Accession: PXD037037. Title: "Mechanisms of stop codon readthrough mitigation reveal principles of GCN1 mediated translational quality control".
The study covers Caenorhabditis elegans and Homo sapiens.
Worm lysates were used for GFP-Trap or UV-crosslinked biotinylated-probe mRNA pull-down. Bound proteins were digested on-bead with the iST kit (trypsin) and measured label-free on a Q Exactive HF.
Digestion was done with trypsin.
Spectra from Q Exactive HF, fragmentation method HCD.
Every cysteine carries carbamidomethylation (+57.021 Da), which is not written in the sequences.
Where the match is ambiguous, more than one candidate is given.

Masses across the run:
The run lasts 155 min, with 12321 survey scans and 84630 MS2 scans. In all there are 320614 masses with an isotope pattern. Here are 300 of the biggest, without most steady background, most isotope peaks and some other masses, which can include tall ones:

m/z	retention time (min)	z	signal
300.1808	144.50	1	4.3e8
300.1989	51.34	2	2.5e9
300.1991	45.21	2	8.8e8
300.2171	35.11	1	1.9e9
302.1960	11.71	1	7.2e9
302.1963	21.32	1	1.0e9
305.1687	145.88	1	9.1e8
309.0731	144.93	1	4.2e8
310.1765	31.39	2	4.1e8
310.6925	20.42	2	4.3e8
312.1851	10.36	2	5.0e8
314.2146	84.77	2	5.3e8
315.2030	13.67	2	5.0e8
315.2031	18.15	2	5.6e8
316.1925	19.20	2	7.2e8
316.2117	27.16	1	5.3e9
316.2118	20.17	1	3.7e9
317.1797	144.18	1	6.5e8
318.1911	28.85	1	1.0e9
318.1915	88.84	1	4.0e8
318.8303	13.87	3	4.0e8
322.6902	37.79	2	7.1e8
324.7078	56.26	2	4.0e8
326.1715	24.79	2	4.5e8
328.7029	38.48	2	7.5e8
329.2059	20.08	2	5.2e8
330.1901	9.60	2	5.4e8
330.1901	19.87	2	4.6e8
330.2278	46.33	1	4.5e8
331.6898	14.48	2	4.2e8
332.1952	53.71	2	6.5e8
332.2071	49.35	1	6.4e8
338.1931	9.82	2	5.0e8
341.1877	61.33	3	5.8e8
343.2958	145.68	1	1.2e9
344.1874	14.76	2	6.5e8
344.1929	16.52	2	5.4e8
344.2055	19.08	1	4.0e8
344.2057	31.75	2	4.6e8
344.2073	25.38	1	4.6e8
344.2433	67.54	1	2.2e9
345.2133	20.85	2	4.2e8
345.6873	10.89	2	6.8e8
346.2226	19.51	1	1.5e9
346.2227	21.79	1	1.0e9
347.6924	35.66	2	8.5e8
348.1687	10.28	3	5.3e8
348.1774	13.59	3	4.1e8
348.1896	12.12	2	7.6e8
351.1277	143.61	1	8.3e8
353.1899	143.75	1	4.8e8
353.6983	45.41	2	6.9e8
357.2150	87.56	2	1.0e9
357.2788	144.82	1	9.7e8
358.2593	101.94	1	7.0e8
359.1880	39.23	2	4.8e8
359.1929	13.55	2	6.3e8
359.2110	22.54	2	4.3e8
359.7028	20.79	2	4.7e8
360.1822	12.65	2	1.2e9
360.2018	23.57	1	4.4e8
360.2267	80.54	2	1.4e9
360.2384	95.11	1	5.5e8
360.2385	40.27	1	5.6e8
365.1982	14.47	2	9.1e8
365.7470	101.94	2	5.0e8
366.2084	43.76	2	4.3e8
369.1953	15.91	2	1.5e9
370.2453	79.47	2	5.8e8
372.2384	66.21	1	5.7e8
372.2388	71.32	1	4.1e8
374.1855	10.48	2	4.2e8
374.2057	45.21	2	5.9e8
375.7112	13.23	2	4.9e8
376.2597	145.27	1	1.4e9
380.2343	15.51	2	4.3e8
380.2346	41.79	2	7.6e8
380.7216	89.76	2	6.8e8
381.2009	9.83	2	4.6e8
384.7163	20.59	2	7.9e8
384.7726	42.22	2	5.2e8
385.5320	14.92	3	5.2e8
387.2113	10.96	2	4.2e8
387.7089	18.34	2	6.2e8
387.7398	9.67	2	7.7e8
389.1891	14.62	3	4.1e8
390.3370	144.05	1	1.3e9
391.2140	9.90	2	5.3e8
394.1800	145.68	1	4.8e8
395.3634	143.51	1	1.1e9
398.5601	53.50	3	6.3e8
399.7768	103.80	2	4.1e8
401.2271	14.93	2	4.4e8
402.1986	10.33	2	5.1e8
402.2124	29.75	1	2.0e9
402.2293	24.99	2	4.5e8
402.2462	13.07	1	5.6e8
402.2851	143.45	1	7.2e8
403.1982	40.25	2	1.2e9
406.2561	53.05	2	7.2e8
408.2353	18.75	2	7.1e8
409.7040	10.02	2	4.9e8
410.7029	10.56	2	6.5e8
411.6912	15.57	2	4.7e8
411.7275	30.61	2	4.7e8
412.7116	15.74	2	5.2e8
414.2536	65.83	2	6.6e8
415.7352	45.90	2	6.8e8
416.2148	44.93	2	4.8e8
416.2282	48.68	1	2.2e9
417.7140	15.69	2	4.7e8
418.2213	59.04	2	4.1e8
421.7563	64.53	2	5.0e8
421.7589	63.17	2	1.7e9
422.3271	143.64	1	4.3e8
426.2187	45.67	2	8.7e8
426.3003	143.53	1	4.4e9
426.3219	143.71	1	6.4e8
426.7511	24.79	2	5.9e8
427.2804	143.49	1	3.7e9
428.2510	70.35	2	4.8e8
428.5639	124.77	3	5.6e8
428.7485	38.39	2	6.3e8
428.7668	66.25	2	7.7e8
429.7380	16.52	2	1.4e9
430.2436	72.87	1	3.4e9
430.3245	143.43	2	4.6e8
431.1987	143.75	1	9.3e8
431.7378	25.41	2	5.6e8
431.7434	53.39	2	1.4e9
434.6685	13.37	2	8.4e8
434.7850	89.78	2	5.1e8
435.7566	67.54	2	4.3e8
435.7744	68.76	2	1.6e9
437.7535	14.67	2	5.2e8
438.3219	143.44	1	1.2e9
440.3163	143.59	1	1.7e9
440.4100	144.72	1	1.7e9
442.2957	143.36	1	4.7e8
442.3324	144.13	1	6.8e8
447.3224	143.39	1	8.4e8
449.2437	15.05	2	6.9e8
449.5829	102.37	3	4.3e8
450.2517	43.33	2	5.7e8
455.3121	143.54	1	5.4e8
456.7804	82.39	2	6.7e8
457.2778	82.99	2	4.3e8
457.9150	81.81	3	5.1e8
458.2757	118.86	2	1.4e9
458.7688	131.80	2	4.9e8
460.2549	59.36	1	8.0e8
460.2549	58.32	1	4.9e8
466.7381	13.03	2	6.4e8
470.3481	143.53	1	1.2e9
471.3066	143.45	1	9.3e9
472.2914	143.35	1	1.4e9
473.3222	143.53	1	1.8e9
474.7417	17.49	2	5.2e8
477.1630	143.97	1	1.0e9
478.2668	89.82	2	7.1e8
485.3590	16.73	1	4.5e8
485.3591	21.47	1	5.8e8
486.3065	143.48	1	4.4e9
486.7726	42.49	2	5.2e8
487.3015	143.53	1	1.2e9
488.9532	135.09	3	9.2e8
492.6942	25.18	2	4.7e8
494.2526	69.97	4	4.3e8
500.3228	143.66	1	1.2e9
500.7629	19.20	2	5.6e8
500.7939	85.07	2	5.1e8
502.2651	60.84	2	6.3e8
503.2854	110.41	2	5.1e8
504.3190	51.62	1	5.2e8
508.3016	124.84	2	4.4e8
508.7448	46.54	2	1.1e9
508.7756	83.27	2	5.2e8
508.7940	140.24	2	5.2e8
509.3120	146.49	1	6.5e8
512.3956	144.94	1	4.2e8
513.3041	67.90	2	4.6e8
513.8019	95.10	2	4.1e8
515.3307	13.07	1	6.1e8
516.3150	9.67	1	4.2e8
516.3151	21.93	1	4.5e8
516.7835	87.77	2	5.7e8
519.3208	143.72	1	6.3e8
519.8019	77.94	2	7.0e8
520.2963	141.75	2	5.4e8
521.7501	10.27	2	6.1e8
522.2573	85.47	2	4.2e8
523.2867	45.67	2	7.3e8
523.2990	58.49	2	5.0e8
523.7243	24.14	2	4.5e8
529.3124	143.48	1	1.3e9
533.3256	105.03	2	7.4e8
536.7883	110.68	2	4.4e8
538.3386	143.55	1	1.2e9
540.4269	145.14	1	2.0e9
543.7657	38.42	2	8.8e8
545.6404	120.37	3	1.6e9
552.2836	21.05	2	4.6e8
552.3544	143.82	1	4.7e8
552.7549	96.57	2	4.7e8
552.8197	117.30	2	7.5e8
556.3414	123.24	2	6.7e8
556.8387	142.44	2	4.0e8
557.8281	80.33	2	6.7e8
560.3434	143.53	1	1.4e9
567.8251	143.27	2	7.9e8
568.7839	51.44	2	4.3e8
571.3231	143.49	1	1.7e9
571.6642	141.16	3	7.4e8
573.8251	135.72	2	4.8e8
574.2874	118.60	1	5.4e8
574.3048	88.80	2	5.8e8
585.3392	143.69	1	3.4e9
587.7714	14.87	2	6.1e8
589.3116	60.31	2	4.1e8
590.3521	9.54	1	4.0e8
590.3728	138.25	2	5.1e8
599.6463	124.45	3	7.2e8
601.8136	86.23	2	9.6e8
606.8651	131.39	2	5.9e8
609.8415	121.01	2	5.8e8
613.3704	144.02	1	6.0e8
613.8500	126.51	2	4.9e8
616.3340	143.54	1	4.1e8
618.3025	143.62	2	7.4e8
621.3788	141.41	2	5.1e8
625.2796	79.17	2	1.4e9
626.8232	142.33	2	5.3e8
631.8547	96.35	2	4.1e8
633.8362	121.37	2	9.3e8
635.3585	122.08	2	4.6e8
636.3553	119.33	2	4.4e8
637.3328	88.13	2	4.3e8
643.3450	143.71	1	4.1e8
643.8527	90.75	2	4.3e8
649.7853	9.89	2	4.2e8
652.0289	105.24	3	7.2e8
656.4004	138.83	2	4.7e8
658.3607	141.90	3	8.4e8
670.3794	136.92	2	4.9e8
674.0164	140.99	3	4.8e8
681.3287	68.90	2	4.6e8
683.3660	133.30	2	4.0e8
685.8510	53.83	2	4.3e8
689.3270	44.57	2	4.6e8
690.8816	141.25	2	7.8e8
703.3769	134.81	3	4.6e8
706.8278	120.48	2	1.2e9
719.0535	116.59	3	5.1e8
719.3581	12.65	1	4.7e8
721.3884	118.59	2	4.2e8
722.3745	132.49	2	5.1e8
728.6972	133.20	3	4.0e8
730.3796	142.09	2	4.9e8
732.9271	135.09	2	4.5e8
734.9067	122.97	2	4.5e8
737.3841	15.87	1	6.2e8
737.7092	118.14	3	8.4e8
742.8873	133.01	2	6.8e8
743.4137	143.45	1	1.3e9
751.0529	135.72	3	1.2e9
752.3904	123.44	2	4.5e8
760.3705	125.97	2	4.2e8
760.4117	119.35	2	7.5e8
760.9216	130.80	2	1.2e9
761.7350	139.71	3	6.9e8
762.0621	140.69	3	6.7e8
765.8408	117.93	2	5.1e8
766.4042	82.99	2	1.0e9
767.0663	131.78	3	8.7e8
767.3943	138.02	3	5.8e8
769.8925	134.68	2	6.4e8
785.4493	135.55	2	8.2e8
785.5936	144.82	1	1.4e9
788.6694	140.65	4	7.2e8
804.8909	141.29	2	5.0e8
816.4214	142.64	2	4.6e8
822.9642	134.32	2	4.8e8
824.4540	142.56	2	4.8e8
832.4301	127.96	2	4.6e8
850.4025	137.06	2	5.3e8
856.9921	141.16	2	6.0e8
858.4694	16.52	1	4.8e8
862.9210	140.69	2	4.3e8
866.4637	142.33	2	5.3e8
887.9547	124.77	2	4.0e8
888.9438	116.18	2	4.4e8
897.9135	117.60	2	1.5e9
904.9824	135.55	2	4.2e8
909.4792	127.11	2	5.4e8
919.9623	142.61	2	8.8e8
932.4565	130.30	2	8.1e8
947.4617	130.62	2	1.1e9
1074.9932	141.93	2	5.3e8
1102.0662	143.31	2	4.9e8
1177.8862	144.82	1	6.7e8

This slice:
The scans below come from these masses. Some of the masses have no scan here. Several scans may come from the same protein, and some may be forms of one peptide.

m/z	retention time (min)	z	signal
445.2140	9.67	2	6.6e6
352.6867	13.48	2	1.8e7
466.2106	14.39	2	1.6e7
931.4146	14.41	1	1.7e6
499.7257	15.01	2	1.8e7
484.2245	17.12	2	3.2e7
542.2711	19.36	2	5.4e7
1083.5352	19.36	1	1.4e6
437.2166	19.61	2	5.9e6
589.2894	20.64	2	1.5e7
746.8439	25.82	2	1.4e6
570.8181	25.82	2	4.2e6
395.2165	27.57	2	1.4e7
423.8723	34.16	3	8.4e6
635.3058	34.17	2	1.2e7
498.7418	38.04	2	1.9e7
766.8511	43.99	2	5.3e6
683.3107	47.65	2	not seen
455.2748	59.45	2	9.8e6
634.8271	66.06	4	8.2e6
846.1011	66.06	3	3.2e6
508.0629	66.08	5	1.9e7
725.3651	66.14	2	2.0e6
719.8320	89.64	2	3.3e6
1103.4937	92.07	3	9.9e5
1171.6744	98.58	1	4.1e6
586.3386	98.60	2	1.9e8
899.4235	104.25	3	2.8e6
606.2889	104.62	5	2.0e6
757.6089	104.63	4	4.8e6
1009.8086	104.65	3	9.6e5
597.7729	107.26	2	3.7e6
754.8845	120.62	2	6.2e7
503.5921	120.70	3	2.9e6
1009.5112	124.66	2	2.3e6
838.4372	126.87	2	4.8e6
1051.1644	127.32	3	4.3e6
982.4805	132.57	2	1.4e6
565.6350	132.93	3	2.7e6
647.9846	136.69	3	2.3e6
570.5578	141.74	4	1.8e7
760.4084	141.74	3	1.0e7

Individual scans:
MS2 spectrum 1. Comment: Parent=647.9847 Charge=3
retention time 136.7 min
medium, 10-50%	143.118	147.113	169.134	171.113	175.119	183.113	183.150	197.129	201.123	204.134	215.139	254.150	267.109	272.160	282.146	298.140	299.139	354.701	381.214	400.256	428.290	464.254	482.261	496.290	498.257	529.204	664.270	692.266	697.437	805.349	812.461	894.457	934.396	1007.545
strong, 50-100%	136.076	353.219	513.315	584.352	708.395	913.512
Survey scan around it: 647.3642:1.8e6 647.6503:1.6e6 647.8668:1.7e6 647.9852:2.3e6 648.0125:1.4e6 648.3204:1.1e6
Top hit: HEDFYIELGEPIWHR selected as M+1 99%
From: Calx-beta domain-containing protein (ncx-1, G5EF08)
Identified fragments: 175.119 -> y1, 498.257 -> y3, 708.395 -> y5, 354.701 -> y5++, 894.457 -> y7, 1007.545 -> y8, 267.109 -> b2, 529.204 -> b4, 692.266 -> b5, 805.349 -> b6, 934.396 -> b7, 664.270 -> a5, 136.076 -> imm. Y

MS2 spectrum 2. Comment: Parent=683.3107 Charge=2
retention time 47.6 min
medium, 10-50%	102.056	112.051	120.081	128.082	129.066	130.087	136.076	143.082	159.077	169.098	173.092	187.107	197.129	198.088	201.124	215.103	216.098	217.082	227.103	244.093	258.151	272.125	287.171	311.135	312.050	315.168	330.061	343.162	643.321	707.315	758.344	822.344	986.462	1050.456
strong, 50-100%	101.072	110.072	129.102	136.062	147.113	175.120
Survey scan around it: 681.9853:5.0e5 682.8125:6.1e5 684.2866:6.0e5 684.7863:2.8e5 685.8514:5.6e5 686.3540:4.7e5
Top hit: ASGVDIDGAGAEM(ox)R selected as M+1 80% / something else 20%
From: Autophagy-related protein 9 (atg9, Q3T903), if the peptide is right
Identified fragments: 175.120 -> y1, 707.315 -> y7, 822.344 -> y8, 1050.456 -> y10, 159.077 -> b2, 216.098 -> b3, 315.168 -> b4, 643.321 -> y7-CH4SO, 758.344 -> y8-CH4SO, 986.462 -> y10-CH4SO, 198.088 -> b3-H2O, 287.171 -> a4, 102.056 -> imm. E

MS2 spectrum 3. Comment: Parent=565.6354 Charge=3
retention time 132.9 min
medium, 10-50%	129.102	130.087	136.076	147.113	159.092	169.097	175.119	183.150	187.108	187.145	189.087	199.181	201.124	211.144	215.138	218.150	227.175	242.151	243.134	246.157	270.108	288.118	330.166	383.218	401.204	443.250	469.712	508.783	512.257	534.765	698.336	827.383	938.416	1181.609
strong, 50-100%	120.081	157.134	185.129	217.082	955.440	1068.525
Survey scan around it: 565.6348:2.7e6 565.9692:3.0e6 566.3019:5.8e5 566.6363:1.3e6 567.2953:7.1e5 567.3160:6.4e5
Top hit: LASEILLQEWEHAR 99%
From: Eukaryotic translation initiation factor 3 subunit E (eif-3.E, O61820)
Identified fragments: 175.119 -> y1, 246.157 -> y2, 383.218 -> y3, 512.257 -> y4, 698.336 -> y5, 827.383 -> y6, 955.440 -> y7, 1068.525 -> y8, 534.765 -> y8++, 1181.609 -> y9, 185.129 -> b2, 401.204 -> b4, 938.416 -> y7-NH3, 469.712 -> y7-NH3++, 157.134 -> a2, 189.087 -> internal SE-CO, 199.181 -> internal IL-CO, 215.138 -> internal EI-CO, 217.082 -> internal SE, 227.175 -> internal IL, 242.151 -> internal LQ, 243.134 -> internal EI, 270.108 -> internal ASE-H2O, 288.118 -> internal ASE, 330.166 -> internal SEI, 443.250 -> internal SEIL, 159.092 -> imm. W

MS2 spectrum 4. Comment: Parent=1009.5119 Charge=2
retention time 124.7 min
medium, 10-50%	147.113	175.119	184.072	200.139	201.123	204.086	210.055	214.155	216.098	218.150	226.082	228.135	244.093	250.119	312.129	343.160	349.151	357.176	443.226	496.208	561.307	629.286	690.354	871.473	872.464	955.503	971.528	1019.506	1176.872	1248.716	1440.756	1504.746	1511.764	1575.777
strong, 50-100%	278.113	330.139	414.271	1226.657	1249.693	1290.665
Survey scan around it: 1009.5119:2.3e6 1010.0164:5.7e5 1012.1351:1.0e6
Top hit: NSQLADVGTLSEIEM(ox)PVAK 99%
From: Small ribosomal subunit protein mS29 (dap-3, G5EFC8)
Identified fragments: 147.113 -> y1, 218.150 -> y2, 414.271 -> y4, 561.307 -> y5, 690.354 -> y6, 1019.506 -> y9, 1290.665 -> y12, 1504.746 -> y14, 1575.777 -> y15, 330.139 -> b3, 443.226 -> b4, 629.286 -> b6, 200.139 -> y2-H2O, 201.123 -> y2-NH3, 955.503 -> y9-CH4SO, 1226.657 -> y12-CH4SO, 1440.756 -> y14-CH4SO, 184.072 -> b2-H2O, 312.129 -> b3-H2O, 216.098 -> internal SQ, 343.160 -> internal ADVG

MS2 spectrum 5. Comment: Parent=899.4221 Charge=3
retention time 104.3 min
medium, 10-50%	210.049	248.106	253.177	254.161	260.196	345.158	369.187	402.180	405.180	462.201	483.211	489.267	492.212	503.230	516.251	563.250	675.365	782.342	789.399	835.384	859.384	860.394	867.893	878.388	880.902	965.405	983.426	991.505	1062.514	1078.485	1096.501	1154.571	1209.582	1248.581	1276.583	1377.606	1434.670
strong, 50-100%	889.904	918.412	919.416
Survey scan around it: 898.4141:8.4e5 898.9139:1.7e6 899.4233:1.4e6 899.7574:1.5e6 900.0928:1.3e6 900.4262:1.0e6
Top hit: NSLHDNTNSLIDAM(ox)YTTNSVNDLK 90%
From: Tetraspanin-1 (tsp-1, P34285)
Identified fragments: 260.196 -> y2, 489.267 -> y4, 675.365 -> y6, 789.399 -> y7, 991.505 -> y9, 1154.571 -> y10, 782.342 -> b7, 983.426 -> b9, 492.212 -> b9++, 1096.501 -> b10, 1209.582 -> b11, 878.388 -> b8-H2O, 965.405 -> b9-H2O, 483.211 -> b9-H2O++, 1078.485 -> b10-H2O

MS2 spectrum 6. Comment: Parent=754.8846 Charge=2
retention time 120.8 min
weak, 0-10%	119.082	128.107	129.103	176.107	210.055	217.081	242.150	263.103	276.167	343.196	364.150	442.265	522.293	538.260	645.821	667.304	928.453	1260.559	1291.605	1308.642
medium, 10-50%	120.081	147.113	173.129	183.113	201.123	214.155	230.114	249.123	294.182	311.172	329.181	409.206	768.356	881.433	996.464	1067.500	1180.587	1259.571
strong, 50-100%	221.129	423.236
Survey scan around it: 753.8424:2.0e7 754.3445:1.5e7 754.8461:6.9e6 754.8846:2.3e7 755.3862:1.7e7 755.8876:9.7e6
Top hit: VTQLADITEDTRF 99%
From: Tetraspanin-1 (tsp-1, P34285)
Identified fragments: 423.236 -> y3, 538.260 -> y4, 667.304 -> y5, 768.356 -> y6, 881.433 -> y7, 996.464 -> y8, 1067.500 -> y9, 1180.587 -> y10, 1308.642 -> y11, 201.123 -> b2, 329.181 -> b3, 442.265 -> b4, 1291.605 -> y11-NH3, 645.821 -> y11-H2O++, 183.113 -> b2-H2O, 311.172 -> b3-H2O, 173.129 -> a2, 214.155 -> internal QL-CO, 217.081 -> internal DT, 230.114 -> internal TQ, 242.150 -> internal QL, 343.196 -> internal TQL, 120.081 -> imm. F

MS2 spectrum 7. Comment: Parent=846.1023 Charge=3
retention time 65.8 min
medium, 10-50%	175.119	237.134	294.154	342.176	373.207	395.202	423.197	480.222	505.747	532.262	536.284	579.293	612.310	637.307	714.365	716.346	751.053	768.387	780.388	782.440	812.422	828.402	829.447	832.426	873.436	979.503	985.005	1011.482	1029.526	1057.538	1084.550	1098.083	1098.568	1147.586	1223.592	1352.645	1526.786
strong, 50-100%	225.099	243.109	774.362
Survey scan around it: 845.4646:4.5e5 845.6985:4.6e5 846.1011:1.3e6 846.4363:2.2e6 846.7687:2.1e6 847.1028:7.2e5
Top hit: TPSHGVHLIEIEGGVHVHSAHVSH 99%
From: Galectin (lec-6, Q9N384)
Identified fragments: 243.109 -> y2, 342.176 -> y3, 637.307 -> y6, 774.362 -> y7, 873.436 -> y8, 505.747 -> y9++, 1223.592 -> y12, 612.310 -> y12++, 1352.645 -> y13, 979.503 -> y18++, 1057.538 -> y20++, 751.053 -> y21+++, 423.197 -> b4, 480.222 -> b5, 579.293 -> b6, 716.346 -> b7, 829.447 -> b8, 536.284 -> b10++, 714.365 -> b14++, 1526.786 -> b15, 832.426 -> b16++, 1029.526 -> b20++, 1147.586 -> b22++, 225.099 -> y2-H2O, 532.262 -> y5-H2O, 985.005 -> b19-H2O++, 395.202 -> a4, 237.134 -> internal VH, 294.154 -> internal HGV

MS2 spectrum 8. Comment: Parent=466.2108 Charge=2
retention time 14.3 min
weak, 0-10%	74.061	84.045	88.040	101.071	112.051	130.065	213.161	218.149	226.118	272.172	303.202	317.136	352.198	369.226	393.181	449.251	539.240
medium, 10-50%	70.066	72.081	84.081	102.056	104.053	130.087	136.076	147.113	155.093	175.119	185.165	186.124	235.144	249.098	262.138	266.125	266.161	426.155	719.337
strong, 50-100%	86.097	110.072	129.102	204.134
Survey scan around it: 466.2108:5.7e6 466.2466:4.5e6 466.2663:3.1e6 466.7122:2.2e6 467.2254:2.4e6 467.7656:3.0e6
Top hit: HQCLMDK 99%
From: Downstream Of DAF-16 (Regulated by DAF-16) (dod-23, Q20615)
Identified fragments: 147.113 -> y1, 262.138 -> y2, 393.181 -> y3, 266.125 -> b2, 426.155 -> b3, 539.240 -> b4, 129.102 -> y1-H2O, 130.087 -> y1-NH3, 249.098 -> b2-NH3, 84.045 -> imm. Q-NH3, 84.081 -> imm. K-NH3, 86.097 -> imm. L/I, 88.040 -> imm. D, 101.071 -> imm. Q, 104.053 -> imm. M, 110.072 -> imm. H

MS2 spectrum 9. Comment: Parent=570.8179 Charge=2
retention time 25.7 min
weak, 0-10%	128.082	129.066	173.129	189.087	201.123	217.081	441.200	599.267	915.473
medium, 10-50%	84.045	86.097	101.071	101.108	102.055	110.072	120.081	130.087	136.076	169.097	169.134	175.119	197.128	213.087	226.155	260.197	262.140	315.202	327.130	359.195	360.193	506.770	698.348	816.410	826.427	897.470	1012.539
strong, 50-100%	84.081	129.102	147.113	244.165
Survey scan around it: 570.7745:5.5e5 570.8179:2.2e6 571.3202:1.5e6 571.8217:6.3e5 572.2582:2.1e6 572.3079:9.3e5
Top hit: KPVDESAVAPK 99%
From: Uncharacterized protein (CELE_F47B3.4, O01553)
Identified fragments: 147.113 -> y1, 244.165 -> y2, 315.202 -> y3, 816.410 -> y8, 915.473 -> y9, 1012.539 -> y10, 506.770 -> y10++, 226.155 -> b2, 826.427 -> b8, 897.470 -> b9, 129.102 -> y1-H2O, 130.087 -> y1-NH3, 101.108 -> a1, 441.200 -> internal PVDE, 599.267 -> internal PVDESA, 84.045 -> imm. E-H2O, 84.081 -> imm. K-NH3, 102.055 -> imm. E

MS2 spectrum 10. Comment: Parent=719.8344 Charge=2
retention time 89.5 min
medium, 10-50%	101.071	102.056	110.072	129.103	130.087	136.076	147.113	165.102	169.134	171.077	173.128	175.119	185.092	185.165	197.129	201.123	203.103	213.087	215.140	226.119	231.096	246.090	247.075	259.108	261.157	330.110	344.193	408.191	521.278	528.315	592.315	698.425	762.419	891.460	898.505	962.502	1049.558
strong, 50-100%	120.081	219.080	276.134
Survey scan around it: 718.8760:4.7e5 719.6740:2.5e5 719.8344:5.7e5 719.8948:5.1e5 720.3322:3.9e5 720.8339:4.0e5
Top hit: DMTEAEGLALM(ox)NK 99%
From: Proteasome subunit beta type-2 (pbs-4, P91477)
Identified fragments: 147.113 -> y1, 261.157 -> y2, 408.191 -> y3, 521.278 -> y4, 592.315 -> y5, 762.419 -> y7, 891.460 -> y8, 962.502 -> y9, 247.075 -> b2, 129.103 -> y1-H2O, 130.087 -> y1-NH3, 344.193 -> y3-CH4SO, 528.315 -> y5-CH4SO, 698.425 -> y7-CH4SO, 898.505 -> y9-CH4SO, 330.110 -> b3-H2O, 219.080 -> a2, 102.056 -> imm. E

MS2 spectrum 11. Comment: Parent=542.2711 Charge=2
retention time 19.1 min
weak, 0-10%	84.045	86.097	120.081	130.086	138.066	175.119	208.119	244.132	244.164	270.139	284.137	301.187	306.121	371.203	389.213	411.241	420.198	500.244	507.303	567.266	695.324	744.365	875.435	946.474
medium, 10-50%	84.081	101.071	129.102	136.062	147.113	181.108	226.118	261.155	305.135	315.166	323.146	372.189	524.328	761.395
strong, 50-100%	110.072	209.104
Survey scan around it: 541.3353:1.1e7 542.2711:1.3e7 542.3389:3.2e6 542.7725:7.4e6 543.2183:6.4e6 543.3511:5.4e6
Top hit: HANPFQQNK 99%
From: Galectin (lec-6, Q9N384)
Identified fragments: 147.113 -> y1, 261.155 -> y2, 389.213 -> y3, 761.395 -> y6, 875.435 -> y7, 946.474 -> y8, 209.104 -> b2, 323.146 -> b3, 420.198 -> b4, 567.266 -> b5, 284.137 -> b5++, 695.324 -> b6, 129.102 -> y1-H2O, 130.086 -> y1-NH3, 244.132 -> y2-NH3, 371.203 -> y3-H2O, 372.189 -> y3-NH3, 500.244 -> y4-NH3, 744.365 -> y6-NH3, 305.135 -> b3-H2O, 306.121 -> b3-NH3, 181.108 -> a2, 84.045 -> imm. Q-NH3, 84.081 -> imm. K-NH3, 101.071 -> imm. Q, 110.072 -> imm. H, 120.081 -> imm. F

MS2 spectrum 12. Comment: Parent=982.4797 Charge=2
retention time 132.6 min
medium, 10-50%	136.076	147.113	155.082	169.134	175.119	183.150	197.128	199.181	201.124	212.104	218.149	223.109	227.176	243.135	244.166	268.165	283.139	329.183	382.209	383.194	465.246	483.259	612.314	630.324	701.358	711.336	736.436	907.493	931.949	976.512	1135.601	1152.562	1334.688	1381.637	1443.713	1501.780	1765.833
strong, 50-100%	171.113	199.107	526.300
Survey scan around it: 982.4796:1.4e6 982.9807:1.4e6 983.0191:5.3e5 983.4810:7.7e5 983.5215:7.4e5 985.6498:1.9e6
Top hit: TPPSSLNDSYAEELLEAK 90%
From: Plant Late Embryo Abundant (LEA) related (lea-1, H2FLL1)
Identified fragments: 147.113 -> y1, 218.149 -> y2, 1152.562 -> y10, 1381.637 -> y12, 1765.833 -> y16, 931.949 -> y17++, 199.107 -> b2, 383.194 -> b4, 201.124 -> y2-NH3, 329.183 -> y3-H2O, 171.113 -> a2, 268.165 -> a3, 199.181 -> internal LL-CO, 227.176 -> internal LL, 243.135 -> internal EL, 136.076 -> imm. Y

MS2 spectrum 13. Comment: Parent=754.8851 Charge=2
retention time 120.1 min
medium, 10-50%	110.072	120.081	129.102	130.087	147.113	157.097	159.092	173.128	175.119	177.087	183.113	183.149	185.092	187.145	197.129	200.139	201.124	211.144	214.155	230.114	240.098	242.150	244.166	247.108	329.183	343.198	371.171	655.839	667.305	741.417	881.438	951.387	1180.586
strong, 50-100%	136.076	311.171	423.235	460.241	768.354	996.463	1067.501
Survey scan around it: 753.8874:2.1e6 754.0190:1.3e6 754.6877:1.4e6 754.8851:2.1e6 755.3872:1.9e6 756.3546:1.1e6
The same precursor as scan 6. The peaks in common include scan 6's b3, y3, y5, y6, y7, y8, y9 and y10.
Top hit: VTQLADITEDTRF 99%
From: Tetraspanin-1 (tsp-1, P34285)
Identified fragments: 423.235 -> y3, 667.305 -> y5, 768.354 -> y6, 881.438 -> y7, 996.463 -> y8, 1067.501 -> y9, 1180.586 -> y10, 201.124 -> b2, 329.183 -> b3, 741.417 -> b7, 183.113 -> b2-H2O, 311.171 -> b3-H2O, 173.128 -> a2, 214.155 -> internal QL-CO, 230.114 -> internal TQ, 242.150 -> internal QL, 343.198 -> internal TQL, 120.081 -> imm. F

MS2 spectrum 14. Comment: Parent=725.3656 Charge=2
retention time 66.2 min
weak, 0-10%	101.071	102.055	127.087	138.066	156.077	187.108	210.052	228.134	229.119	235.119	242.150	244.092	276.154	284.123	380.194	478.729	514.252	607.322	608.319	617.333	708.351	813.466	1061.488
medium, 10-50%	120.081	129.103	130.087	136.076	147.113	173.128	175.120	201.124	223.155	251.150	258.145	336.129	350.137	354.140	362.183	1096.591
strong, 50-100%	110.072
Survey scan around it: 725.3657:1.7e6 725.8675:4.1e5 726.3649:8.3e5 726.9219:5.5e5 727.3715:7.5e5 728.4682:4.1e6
Top hit: SEHPDAPVVELEK 99%
From: Calx-beta domain-containing protein (ncx-1, G5EF08)
Identified fragments: 147.113 -> y1, 276.154 -> y2, 813.466 -> y7, 1096.591 -> y10, 617.333 -> y11++, 354.140 -> b3, 1061.488 -> b10, 129.103 -> y1-H2O, 130.087 -> y1-NH3, 258.145 -> y2-H2O, 608.319 -> y11-H2O++, 336.129 -> b3-H2O, 201.124 -> internal VE-CO, 229.119 -> internal VE, 235.119 -> internal HP, 284.123 -> internal PDA, 102.055 -> imm. E, 110.072 -> imm. H

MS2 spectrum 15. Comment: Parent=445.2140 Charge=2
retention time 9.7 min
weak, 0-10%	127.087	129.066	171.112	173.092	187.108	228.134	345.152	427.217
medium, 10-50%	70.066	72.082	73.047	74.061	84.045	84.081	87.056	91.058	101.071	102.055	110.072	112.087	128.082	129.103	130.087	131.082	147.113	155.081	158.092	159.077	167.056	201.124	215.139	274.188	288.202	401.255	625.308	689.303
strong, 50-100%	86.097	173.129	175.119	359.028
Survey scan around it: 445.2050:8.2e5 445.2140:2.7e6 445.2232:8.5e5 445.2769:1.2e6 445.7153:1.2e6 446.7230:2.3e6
Top hit: SLTEM(ox)HR 70% / something else 30%
From: Eukaryotic translation initiation factor 3 subunit E (eif-3.E, O61820), if the peptide is right
Identified fragments: 175.119 -> y1, 689.303 -> y5, 345.152 -> y5++, 201.124 -> b2, 158.092 -> y1-NH3, 625.308 -> y5-CH4SO, 173.129 -> a2, 74.061 -> imm. T, 84.045 -> imm. E-H2O, 86.097 -> imm. L/I, 102.055 -> imm. E, 110.072 -> imm. H, 112.087 -> imm. R-NH3

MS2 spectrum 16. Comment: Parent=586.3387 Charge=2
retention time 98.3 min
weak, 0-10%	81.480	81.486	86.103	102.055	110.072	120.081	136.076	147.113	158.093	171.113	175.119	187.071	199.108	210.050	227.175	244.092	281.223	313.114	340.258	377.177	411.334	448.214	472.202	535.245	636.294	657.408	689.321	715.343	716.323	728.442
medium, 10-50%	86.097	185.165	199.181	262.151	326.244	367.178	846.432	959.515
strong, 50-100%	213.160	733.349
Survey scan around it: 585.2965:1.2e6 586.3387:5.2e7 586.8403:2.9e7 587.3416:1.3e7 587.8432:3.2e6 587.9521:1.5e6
Top hit: LVLLPTSADSR 99%
From: Galectin (lec-6, Q9N384)
Identified fragments: 175.119 -> y1, 262.151 -> y2, 377.177 -> y3, 448.214 -> y4, 535.245 -> y5, 636.294 -> y6, 733.349 -> y7, 367.178 -> y7++, 846.432 -> y8, 959.515 -> y9, 213.160 -> b2, 326.244 -> b3, 158.093 -> y1-NH3, 715.343 -> y7-H2O, 716.323 -> y7-NH3, 185.165 -> a2, 171.113 -> internal PT-CO, 187.071 -> internal AD, 199.108 -> internal PT, 199.181 -> internal LL-CO, 227.175 -> internal LL, 472.202 -> internal PTSAD, 86.097 -> imm. L/I

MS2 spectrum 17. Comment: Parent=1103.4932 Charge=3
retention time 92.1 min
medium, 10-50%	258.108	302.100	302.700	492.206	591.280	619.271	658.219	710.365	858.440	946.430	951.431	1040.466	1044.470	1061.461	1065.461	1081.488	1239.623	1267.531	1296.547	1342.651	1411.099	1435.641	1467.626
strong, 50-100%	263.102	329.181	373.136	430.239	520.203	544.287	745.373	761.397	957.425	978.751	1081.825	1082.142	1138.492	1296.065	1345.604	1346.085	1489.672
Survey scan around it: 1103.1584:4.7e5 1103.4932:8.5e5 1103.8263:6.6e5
Top hit: FDEGAVVNNSTSGGGW(diox)QSEDRHANPFQQNK 35% / something else 65%
From: Galectin (lec-6, Q9N384), if the peptide is right
Identified fragments: 761.397 -> y6, 1239.623 -> y10, 1044.470 -> y18++, 1138.492 -> y20++, 1296.065 -> y23++, 1345.604 -> y24++, 263.102 -> b2, 520.203 -> b5, 619.271 -> b6, 946.430 -> b9, 492.206 -> a5, 591.280 -> a6, 258.108 -> internal EGA, 302.100 -> internal DEG, 373.136 -> internal DEGA

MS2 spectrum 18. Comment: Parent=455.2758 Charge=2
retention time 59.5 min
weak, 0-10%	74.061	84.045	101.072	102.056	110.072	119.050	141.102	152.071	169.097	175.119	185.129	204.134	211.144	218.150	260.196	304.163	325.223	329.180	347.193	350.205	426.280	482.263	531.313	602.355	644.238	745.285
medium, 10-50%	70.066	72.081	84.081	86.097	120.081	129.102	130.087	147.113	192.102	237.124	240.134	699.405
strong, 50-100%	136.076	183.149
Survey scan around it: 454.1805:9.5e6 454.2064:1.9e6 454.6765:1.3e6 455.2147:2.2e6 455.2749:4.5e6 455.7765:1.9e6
Top hit: PIPAAIEAK 99%
From: Eukaryotic translation initiation factor 3 subunit E (eif-3.E, O61820)
Identified fragments: 147.113 -> y1, 218.150 -> y2, 347.193 -> y3, 531.313 -> y5, 602.355 -> y6, 699.405 -> y7, 350.205 -> y7++, 211.144 -> b2, 129.102 -> y1-H2O, 130.087 -> y1-NH3, 329.180 -> y3-H2O, 183.149 -> a2, 141.102 -> internal PA-CO, 169.097 -> internal PA, 185.129 -> internal AI, 240.134 -> internal PAA, 482.263 -> internal PAAIE, 70.066 -> imm. P, 84.045 -> imm. E-H2O, 84.081 -> imm. K-NH3, 86.097 -> imm. L/I, 102.056 -> imm. E

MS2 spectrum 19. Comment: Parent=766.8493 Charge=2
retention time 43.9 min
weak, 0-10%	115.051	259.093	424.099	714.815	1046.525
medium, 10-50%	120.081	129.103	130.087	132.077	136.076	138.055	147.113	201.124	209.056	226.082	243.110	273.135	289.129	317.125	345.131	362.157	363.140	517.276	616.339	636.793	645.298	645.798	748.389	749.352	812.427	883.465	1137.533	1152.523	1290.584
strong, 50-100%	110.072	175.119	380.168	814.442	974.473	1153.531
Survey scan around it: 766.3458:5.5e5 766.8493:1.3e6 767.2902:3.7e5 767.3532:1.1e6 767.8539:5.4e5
Top hit: not identified

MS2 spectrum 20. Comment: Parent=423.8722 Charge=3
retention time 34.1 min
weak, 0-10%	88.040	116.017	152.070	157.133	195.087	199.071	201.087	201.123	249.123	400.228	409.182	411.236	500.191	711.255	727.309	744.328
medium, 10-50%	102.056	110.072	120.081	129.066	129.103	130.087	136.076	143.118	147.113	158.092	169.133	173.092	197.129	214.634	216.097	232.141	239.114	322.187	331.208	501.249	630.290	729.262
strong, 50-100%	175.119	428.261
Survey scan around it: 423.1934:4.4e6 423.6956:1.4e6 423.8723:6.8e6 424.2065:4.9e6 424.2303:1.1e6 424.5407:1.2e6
Top hit: HTTCNDLPVGR 99%
From: Probable peroxiredoxin prdx-3 (prdx-3, Q21824)
Identified fragments: 175.119 -> y1, 232.141 -> y2, 331.208 -> y3, 428.261 -> y4, 214.634 -> y4++, 239.114 -> b2, 500.191 -> b4, 729.262 -> b6, 158.092 -> y1-NH3, 411.236 -> y4-NH3, 711.255 -> b6-H2O, 169.133 -> internal PV-CO, 197.129 -> internal PV, 88.040 -> imm. D, 110.072 -> imm. H

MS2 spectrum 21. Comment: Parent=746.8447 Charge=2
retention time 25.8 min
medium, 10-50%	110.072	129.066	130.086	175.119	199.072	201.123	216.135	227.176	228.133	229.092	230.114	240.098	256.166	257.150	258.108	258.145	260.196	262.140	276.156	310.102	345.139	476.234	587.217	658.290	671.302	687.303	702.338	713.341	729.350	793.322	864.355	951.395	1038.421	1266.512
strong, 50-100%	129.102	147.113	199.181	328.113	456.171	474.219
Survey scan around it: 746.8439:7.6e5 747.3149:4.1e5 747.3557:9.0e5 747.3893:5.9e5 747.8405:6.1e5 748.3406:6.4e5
Top hit: IINNSSASDDAEEK 99%
From: Cullin-6 (cul-6, Q21346)
Identified fragments: 147.113 -> y1, 276.156 -> y2, 476.234 -> y4, 793.322 -> y7, 864.355 -> y8, 951.395 -> y9, 1038.421 -> y10, 1266.512 -> y12, 227.176 -> b2, 129.102 -> y1-H2O, 130.086 -> y1-NH3, 258.145 -> y2-H2O, 199.181 -> a2

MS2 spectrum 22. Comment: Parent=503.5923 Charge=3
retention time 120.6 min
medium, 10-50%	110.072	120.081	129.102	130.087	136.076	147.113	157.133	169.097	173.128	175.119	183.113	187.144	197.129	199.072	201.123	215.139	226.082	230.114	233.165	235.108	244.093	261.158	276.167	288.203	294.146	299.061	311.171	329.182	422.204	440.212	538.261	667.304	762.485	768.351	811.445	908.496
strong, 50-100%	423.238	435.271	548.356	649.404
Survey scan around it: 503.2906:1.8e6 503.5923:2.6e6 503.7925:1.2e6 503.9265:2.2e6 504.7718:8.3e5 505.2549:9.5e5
The same neutral mass as scan 6, in a different charge state and at about the same time. The peaks in common include that scan's b2, b3, y3, y4, y5 and y6.
Top hit: VTQLADITEDTRF 99%
From: Tetraspanin-1 (tsp-1, P34285)
Identified fragments: 423.238 -> y3, 538.261 -> y4, 667.304 -> y5, 768.351 -> y6, 201.123 -> b2, 329.182 -> b3, 183.113 -> b2-H2O, 311.171 -> b3-H2O, 173.128 -> a2, 120.081 -> imm. F

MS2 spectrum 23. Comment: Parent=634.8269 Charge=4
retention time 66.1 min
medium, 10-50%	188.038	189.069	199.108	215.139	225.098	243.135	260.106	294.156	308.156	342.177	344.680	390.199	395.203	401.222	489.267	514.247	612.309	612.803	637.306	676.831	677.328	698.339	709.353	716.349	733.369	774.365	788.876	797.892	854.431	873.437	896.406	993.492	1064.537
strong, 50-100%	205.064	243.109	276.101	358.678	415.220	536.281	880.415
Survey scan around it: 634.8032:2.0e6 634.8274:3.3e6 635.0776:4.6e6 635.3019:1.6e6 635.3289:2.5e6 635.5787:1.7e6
Same neutral mass as scan 7, at another charge and at about the same time. Recurring here: that scan's b7, b10++, y2, y3, y6, y7, y8 and y12++.
Top hit: TPSHGVHLIEIEGGVHVHSAHVSH 99%
From: Galectin (lec-6, Q9N384)
Identified fragments: 243.109 -> y2, 342.177 -> y3, 637.306 -> y6, 774.365 -> y7, 873.437 -> y8, 612.309 -> y12++, 676.831 -> y13++, 733.369 -> y14++, 797.892 -> y15++, 854.431 -> y16++, 199.108 -> b2, 716.349 -> b7, 358.678 -> b7++, 415.220 -> b8++, 536.281 -> b10++, 225.098 -> y2-H2O, 698.339 -> b7-H2O, 215.139 -> internal IE-CO, 243.135 -> internal IE, 294.156 -> internal HGV, 395.203 -> internal VHSA, 677.328 -> y13++ isotope

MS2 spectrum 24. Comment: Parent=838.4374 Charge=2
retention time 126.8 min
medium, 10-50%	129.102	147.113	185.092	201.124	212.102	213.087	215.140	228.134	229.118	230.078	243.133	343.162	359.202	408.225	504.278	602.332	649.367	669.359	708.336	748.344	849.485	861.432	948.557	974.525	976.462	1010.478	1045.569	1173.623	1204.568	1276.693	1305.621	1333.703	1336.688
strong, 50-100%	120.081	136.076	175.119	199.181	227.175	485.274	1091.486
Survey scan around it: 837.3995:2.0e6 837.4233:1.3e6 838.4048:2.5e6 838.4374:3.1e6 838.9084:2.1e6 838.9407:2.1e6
Top hit: INDPSNSVSILQNFK 99%
From: Small ribosomal subunit protein mS29 (dap-3, G5EFC8)
Identified fragments: 147.113 -> y1, 408.225 -> y3, 649.367 -> y5, 849.485 -> y7, 948.557 -> y8, 1333.703 -> y12, 228.134 -> b2, 343.162 -> b3, 129.102 -> y1-H2O, 1010.478 -> b10-NH3, 120.081 -> imm. F
Likely co-fragmented peptide: LEQTLDDLEDSLER (2+), giving 175.119 -> y1, 243.133 -> b2, 504.278 -> y4, 748.344 -> y6, 861.432 -> y7, 976.462 -> y8, 1091.486 -> y9, 1204.568 -> y10, 1305.621 -> y11

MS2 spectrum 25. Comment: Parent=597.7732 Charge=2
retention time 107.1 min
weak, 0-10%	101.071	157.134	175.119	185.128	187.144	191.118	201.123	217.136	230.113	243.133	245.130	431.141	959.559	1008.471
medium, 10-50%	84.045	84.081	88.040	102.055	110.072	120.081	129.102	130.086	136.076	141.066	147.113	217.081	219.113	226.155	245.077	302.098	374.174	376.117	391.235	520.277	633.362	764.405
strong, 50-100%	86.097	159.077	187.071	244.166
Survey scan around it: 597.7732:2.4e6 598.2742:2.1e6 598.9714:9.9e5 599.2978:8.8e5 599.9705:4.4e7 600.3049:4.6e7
Top hit: DADEMIEFPK 99%
From: Downstream Of DAF-16 (Regulated by DAF-16) (dod-23, Q20615)
Identified fragments: 147.113 -> y1, 244.166 -> y2, 391.235 -> y3, 520.277 -> y4, 633.362 -> y5, 764.405 -> y6, 1008.471 -> y8, 187.071 -> b2, 302.098 -> b3, 431.141 -> b4, 129.102 -> y1-H2O, 130.086 -> y1-NH3, 226.155 -> y2-H2O, 88.040 -> a1, 159.077 -> a2, 217.081 -> internal DE-CO, 217.136 -> internal MI-CO, 243.133 -> internal IE, 245.077 -> internal DE, 245.130 -> internal MI, 374.174 -> internal EMI, 376.117 -> internal DEM, 84.045 -> imm. E-H2O, 84.081 -> imm. K-NH3, 86.097 -> imm. L/I, 102.055 -> imm. E, 120.081 -> imm. F

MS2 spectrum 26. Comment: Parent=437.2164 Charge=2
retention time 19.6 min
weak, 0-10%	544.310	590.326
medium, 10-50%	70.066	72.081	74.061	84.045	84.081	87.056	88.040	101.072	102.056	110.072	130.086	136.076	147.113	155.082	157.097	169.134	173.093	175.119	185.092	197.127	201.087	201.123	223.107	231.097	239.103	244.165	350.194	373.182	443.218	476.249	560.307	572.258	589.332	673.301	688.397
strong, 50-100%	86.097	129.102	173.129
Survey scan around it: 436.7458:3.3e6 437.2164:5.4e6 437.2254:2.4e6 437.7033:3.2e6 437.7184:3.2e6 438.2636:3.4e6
Top hit: SLTEMHR 95%
From: Eukaryotic translation initiation factor 3 subunit E (eif-3.E, O61820)
Identified fragments: 175.119 -> y1, 443.218 -> y3, 572.258 -> y4, 673.301 -> y5, 201.123 -> b2, 173.129 -> a2, 74.061 -> imm. T, 84.045 -> imm. E-H2O, 86.097 -> imm. L/I, 102.056 -> imm. E, 110.072 -> imm. H

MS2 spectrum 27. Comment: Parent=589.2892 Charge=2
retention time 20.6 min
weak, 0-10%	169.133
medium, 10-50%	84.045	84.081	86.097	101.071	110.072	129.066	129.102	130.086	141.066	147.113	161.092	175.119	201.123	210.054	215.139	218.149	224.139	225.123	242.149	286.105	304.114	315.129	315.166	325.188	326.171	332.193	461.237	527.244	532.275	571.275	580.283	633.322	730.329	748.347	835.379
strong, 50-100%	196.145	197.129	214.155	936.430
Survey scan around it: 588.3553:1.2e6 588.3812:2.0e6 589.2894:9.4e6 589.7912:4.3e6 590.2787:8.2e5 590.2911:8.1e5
Top hit: QLTSDTAENAK 99%
From: Plant Late Embryo Abundant (LEA) related (lea-1, H2FLL1)
Identified fragments: 147.113 -> y1, 218.149 -> y2, 332.193 -> y3, 461.237 -> y4, 532.275 -> y5, 633.322 -> y6, 748.347 -> y7, 835.379 -> y8, 936.430 -> y9, 242.149 -> b2, 129.102 -> y1-H2O, 130.086 -> y1-NH3, 201.123 -> y2-NH3, 315.166 -> y3-NH3, 730.329 -> y7-H2O, 224.139 -> b2-H2O, 225.123 -> b2-NH3, 325.188 -> b3-H2O, 326.171 -> b3-NH3, 527.244 -> b5-H2O, 101.071 -> a1, 214.155 -> a2, 580.283 -> precursor-H2O++, 197.129 -> internal LT-H2O, 215.139 -> internal LT, 286.105 -> internal TSD-H2O, 304.114 -> internal TSD, 315.129 -> internal AEN, 84.045 -> imm. E-H2O, 84.081 -> imm. K-NH3, 86.097 -> imm. L/I

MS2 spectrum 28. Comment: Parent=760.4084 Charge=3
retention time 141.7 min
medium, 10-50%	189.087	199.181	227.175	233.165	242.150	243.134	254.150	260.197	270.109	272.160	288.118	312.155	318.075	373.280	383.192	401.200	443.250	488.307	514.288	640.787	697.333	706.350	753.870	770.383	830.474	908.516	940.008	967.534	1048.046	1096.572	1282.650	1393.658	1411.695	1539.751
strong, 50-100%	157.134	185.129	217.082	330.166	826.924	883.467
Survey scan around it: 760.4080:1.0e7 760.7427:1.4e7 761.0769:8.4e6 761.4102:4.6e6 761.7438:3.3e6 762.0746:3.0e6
Compared with scan 3, the neutral mass is about 584.32 Da heavier. Recurring here: that scan's b2 and b4. Moved by the same mass: scan 3's y2 to 830.474 (y7 here), y3 to 967.534 (y8 here), y4 to 1096.572 (y9 here), y5 to 1282.650 (y10 here), y6 to 1411.695 (y11 here).
Top hit: LASEILLQEWEHARDDLLK 99%
From: Eukaryotic translation initiation factor 3 subunit E (eif-3.E, O61820)
Identified fragments: 260.197 -> y2, 373.280 -> y3, 488.307 -> y4, 830.474 -> y7, 967.534 -> y8, 1096.572 -> y9, 1282.650 -> y10, 1411.695 -> y11, 706.350 -> y11++, 1539.751 -> y12, 770.383 -> y12++, 826.924 -> y13++, 883.467 -> y14++, 940.008 -> y15++, 1048.046 -> y17++, 185.129 -> b2, 272.160 -> b3, 401.200 -> b4, 514.288 -> b5, 254.150 -> b3-H2O, 383.192 -> b4-H2O, 157.134 -> a2, 189.087 -> internal SE-CO, 199.181 -> internal IL-CO, 217.082 -> internal SE, 227.175 -> internal IL, 242.150 -> internal LQ, 243.134 -> internal EI, 270.109 -> internal ASE-H2O, 288.118 -> internal ASE, 312.155 -> internal SEI-H2O, 330.166 -> internal SEI, 443.250 -> internal SEIL

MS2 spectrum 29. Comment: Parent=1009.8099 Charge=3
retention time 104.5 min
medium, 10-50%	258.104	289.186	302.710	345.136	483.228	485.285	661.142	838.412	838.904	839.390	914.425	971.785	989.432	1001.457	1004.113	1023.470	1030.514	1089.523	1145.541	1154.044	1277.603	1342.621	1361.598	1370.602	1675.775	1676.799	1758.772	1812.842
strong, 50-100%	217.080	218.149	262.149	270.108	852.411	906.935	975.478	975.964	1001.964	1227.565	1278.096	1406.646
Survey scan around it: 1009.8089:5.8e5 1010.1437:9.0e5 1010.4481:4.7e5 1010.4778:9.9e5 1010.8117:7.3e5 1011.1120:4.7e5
Top hit: DTAGETFENIHHSATTAVDEARENAAAAK 90%
From: Plant Late Embryo Abundant (LEA) related (lea-1, H2FLL1)
Identified fragments: 218.149 -> y2, 289.186 -> y3, 1030.514 -> y10, 1145.541 -> y11, 838.412 -> y17++, 1812.842 -> y18, 906.935 -> y18++, 975.478 -> y19++, 1277.603 -> y24++, 217.080 -> b2, 345.136 -> b4, 1227.565 -> y12-NH3, 270.108 -> b3-H2O, 1361.598 -> b26-NH3++, 1004.113 -> precursor-NH3+++, 258.104 -> internal AGE, 1278.096 -> y24++ isotope

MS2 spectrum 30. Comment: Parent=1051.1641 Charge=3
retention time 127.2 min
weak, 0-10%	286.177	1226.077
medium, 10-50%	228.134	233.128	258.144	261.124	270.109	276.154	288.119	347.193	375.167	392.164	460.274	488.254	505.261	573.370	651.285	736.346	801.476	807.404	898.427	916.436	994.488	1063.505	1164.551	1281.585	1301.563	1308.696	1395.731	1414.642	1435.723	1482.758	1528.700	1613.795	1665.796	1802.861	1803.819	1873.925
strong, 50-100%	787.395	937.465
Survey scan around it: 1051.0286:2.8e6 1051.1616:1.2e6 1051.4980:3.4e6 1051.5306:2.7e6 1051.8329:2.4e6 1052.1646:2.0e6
Top hit: TIADTAQAESDFVHTEGTITFEPGQTEQK 90%
From: Calx-beta domain-containing protein (ncx-1, G5EF08)
Identified fragments: 505.261 -> y4, 787.395 -> y7, 916.436 -> y8, 1063.505 -> y9, 1164.551 -> y10, 1435.723 -> y13, 1665.796 -> y15, 1802.861 -> y16, 1226.077 -> y22++, 286.177 -> b3, 258.144 -> y2-NH3, 898.427 -> y8-H2O, 1281.585 -> y23-NH3++, 270.109 -> internal ADT-H2O, 288.119 -> internal ADT
Likely co-fragmented peptide: INPYMSSPCHIEVILAEK (2+), giving 228.134 -> b2, 276.154 -> y2, 347.193 -> y3, 460.274 -> y4, 488.254 -> b4, 801.476 -> y7, 1308.696 -> y11, 1395.731 -> y12, 1482.758 -> y13, 1528.700 -> b13, 1613.795 -> y14, 1873.925 -> y16

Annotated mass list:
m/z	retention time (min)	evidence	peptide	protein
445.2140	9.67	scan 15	SLTEM(ox)HR (uncertain)	eif-3.E, if the peptide is right
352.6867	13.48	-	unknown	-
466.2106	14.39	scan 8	HQCLMDK	dod-23
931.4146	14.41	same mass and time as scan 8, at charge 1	HQCLMDK	dod-23
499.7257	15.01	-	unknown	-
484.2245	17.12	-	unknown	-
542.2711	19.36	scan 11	HANPFQQNK	lec-6
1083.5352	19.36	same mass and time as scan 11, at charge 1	HANPFQQNK	lec-6
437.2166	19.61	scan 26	SLTEMHR	eif-3.E
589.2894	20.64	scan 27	QLTSDTAENAK	lea-1
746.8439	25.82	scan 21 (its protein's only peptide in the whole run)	IINNSSASDDAEEK	cul-6 (rests on one peptide)
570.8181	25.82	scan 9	KPVDESAVAPK	Uncharacterized protein (O01553)
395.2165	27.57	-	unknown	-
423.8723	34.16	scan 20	HTTCNDLPVGR	prdx-3
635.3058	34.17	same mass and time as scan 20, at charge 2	HTTCNDLPVGR	prdx-3
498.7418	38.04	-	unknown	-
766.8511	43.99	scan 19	unknown	-
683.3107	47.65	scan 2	ASGVDIDGAGAEM(ox)R selected as M+1 (uncertain)	atg9, if the peptide is right
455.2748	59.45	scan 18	PIPAAIEAK	eif-3.E
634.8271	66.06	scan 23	TPSHGVHLIEIEGGVHVHSAHVSH	lec-6
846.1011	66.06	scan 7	TPSHGVHLIEIEGGVHVHSAHVSH	lec-6
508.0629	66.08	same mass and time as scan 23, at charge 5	TPSHGVHLIEIEGGVHVHSAHVSH	lec-6
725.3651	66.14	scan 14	SEHPDAPVVELEK	ncx-1
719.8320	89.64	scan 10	DMTEAEGLALM(ox)NK	pbs-4
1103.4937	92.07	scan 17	FDEGAVVNNSTSGGGW(diox)QSEDRHANPFQQNK (only a guess)	lec-6, if the peptide is right
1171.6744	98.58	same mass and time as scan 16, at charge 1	LVLLPTSADSR	lec-6
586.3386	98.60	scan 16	LVLLPTSADSR	lec-6
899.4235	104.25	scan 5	NSLHDNTNSLIDAM(ox)YTTNSVNDLK	tsp-1
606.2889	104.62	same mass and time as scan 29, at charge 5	DTAGETFENIHHSATTAVDEARENAAAAK	lea-1
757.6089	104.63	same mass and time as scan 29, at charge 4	DTAGETFENIHHSATTAVDEARENAAAAK	lea-1
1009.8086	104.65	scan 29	DTAGETFENIHHSATTAVDEARENAAAAK	lea-1
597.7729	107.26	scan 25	DADEMIEFPK	dod-23
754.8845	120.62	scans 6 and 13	VTQLADITEDTRF	tsp-1
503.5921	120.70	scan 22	VTQLADITEDTRF	tsp-1
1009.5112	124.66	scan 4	NSQLADVGTLSEIEM(ox)PVAK	dap-3
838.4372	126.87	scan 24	INDPSNSVSILQNFK	dap-3
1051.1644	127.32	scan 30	TIADTAQAESDFVHTEGTITFEPGQTEQK	ncx-1
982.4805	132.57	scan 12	TPPSSLNDSYAEELLEAK	lea-1
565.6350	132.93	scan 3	LASEILLQEWEHAR	eif-3.E
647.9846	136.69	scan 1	HEDFYIELGEPIWHR selected as M+1	ncx-1
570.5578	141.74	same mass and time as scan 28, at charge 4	LASEILLQEWEHARDDLLK	eif-3.E
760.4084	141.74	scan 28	LASEILLQEWEHARDDLLK	eif-3.E

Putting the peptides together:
- Scans 1, 14 and 30: 3 peptides of Calx-beta domain-containing protein (ncx-1, G5EF08). These scans cover residues 324-336, 428-456 and 592-606 of its 880 residues.
- Scans 3, 18, 26 and 28: 4 peptides of Eukaryotic translation initiation factor 3 subunit E (eif-3.E, O61820). These scans cover residues 36-42, 62-70 and 173-191 of its 432 residues. Scan 15 may belong here too.
- Scans 4 and 24: 2 peptides of Small ribosomal subunit protein mS29 (dap-3, G5EFC8). These scans cover residues 27-45 and 148-162 of its 375 residues.
- Scans 5, 6, 13 and 22: 2 peptides of Tetraspanin-1 (tsp-1, P34285). These scans cover residues 127-150 and 232-244 of its 244 residues.
- Scans 7, 11, 16 and 23: 3 peptides of Galectin (lec-6, Q9N384). These scans cover residues 36-46, 86-94 and 123-146 of its 146 residues. Scan 17 may belong here too.
- Scans 8 and 25: 2 peptides of Downstream Of DAF-16 (Regulated by DAF-16) (dod-23, Q20615). These scans cover residues 37-46 and 116-122 of its 168 residues.
- Scans 12, 27 and 29: 3 peptides of Plant Late Embryo Abundant (LEA) related (lea-1, H2FLL1). These scans cover residues 57-74, 258-268 and 1142-1170 of its 1397 residues.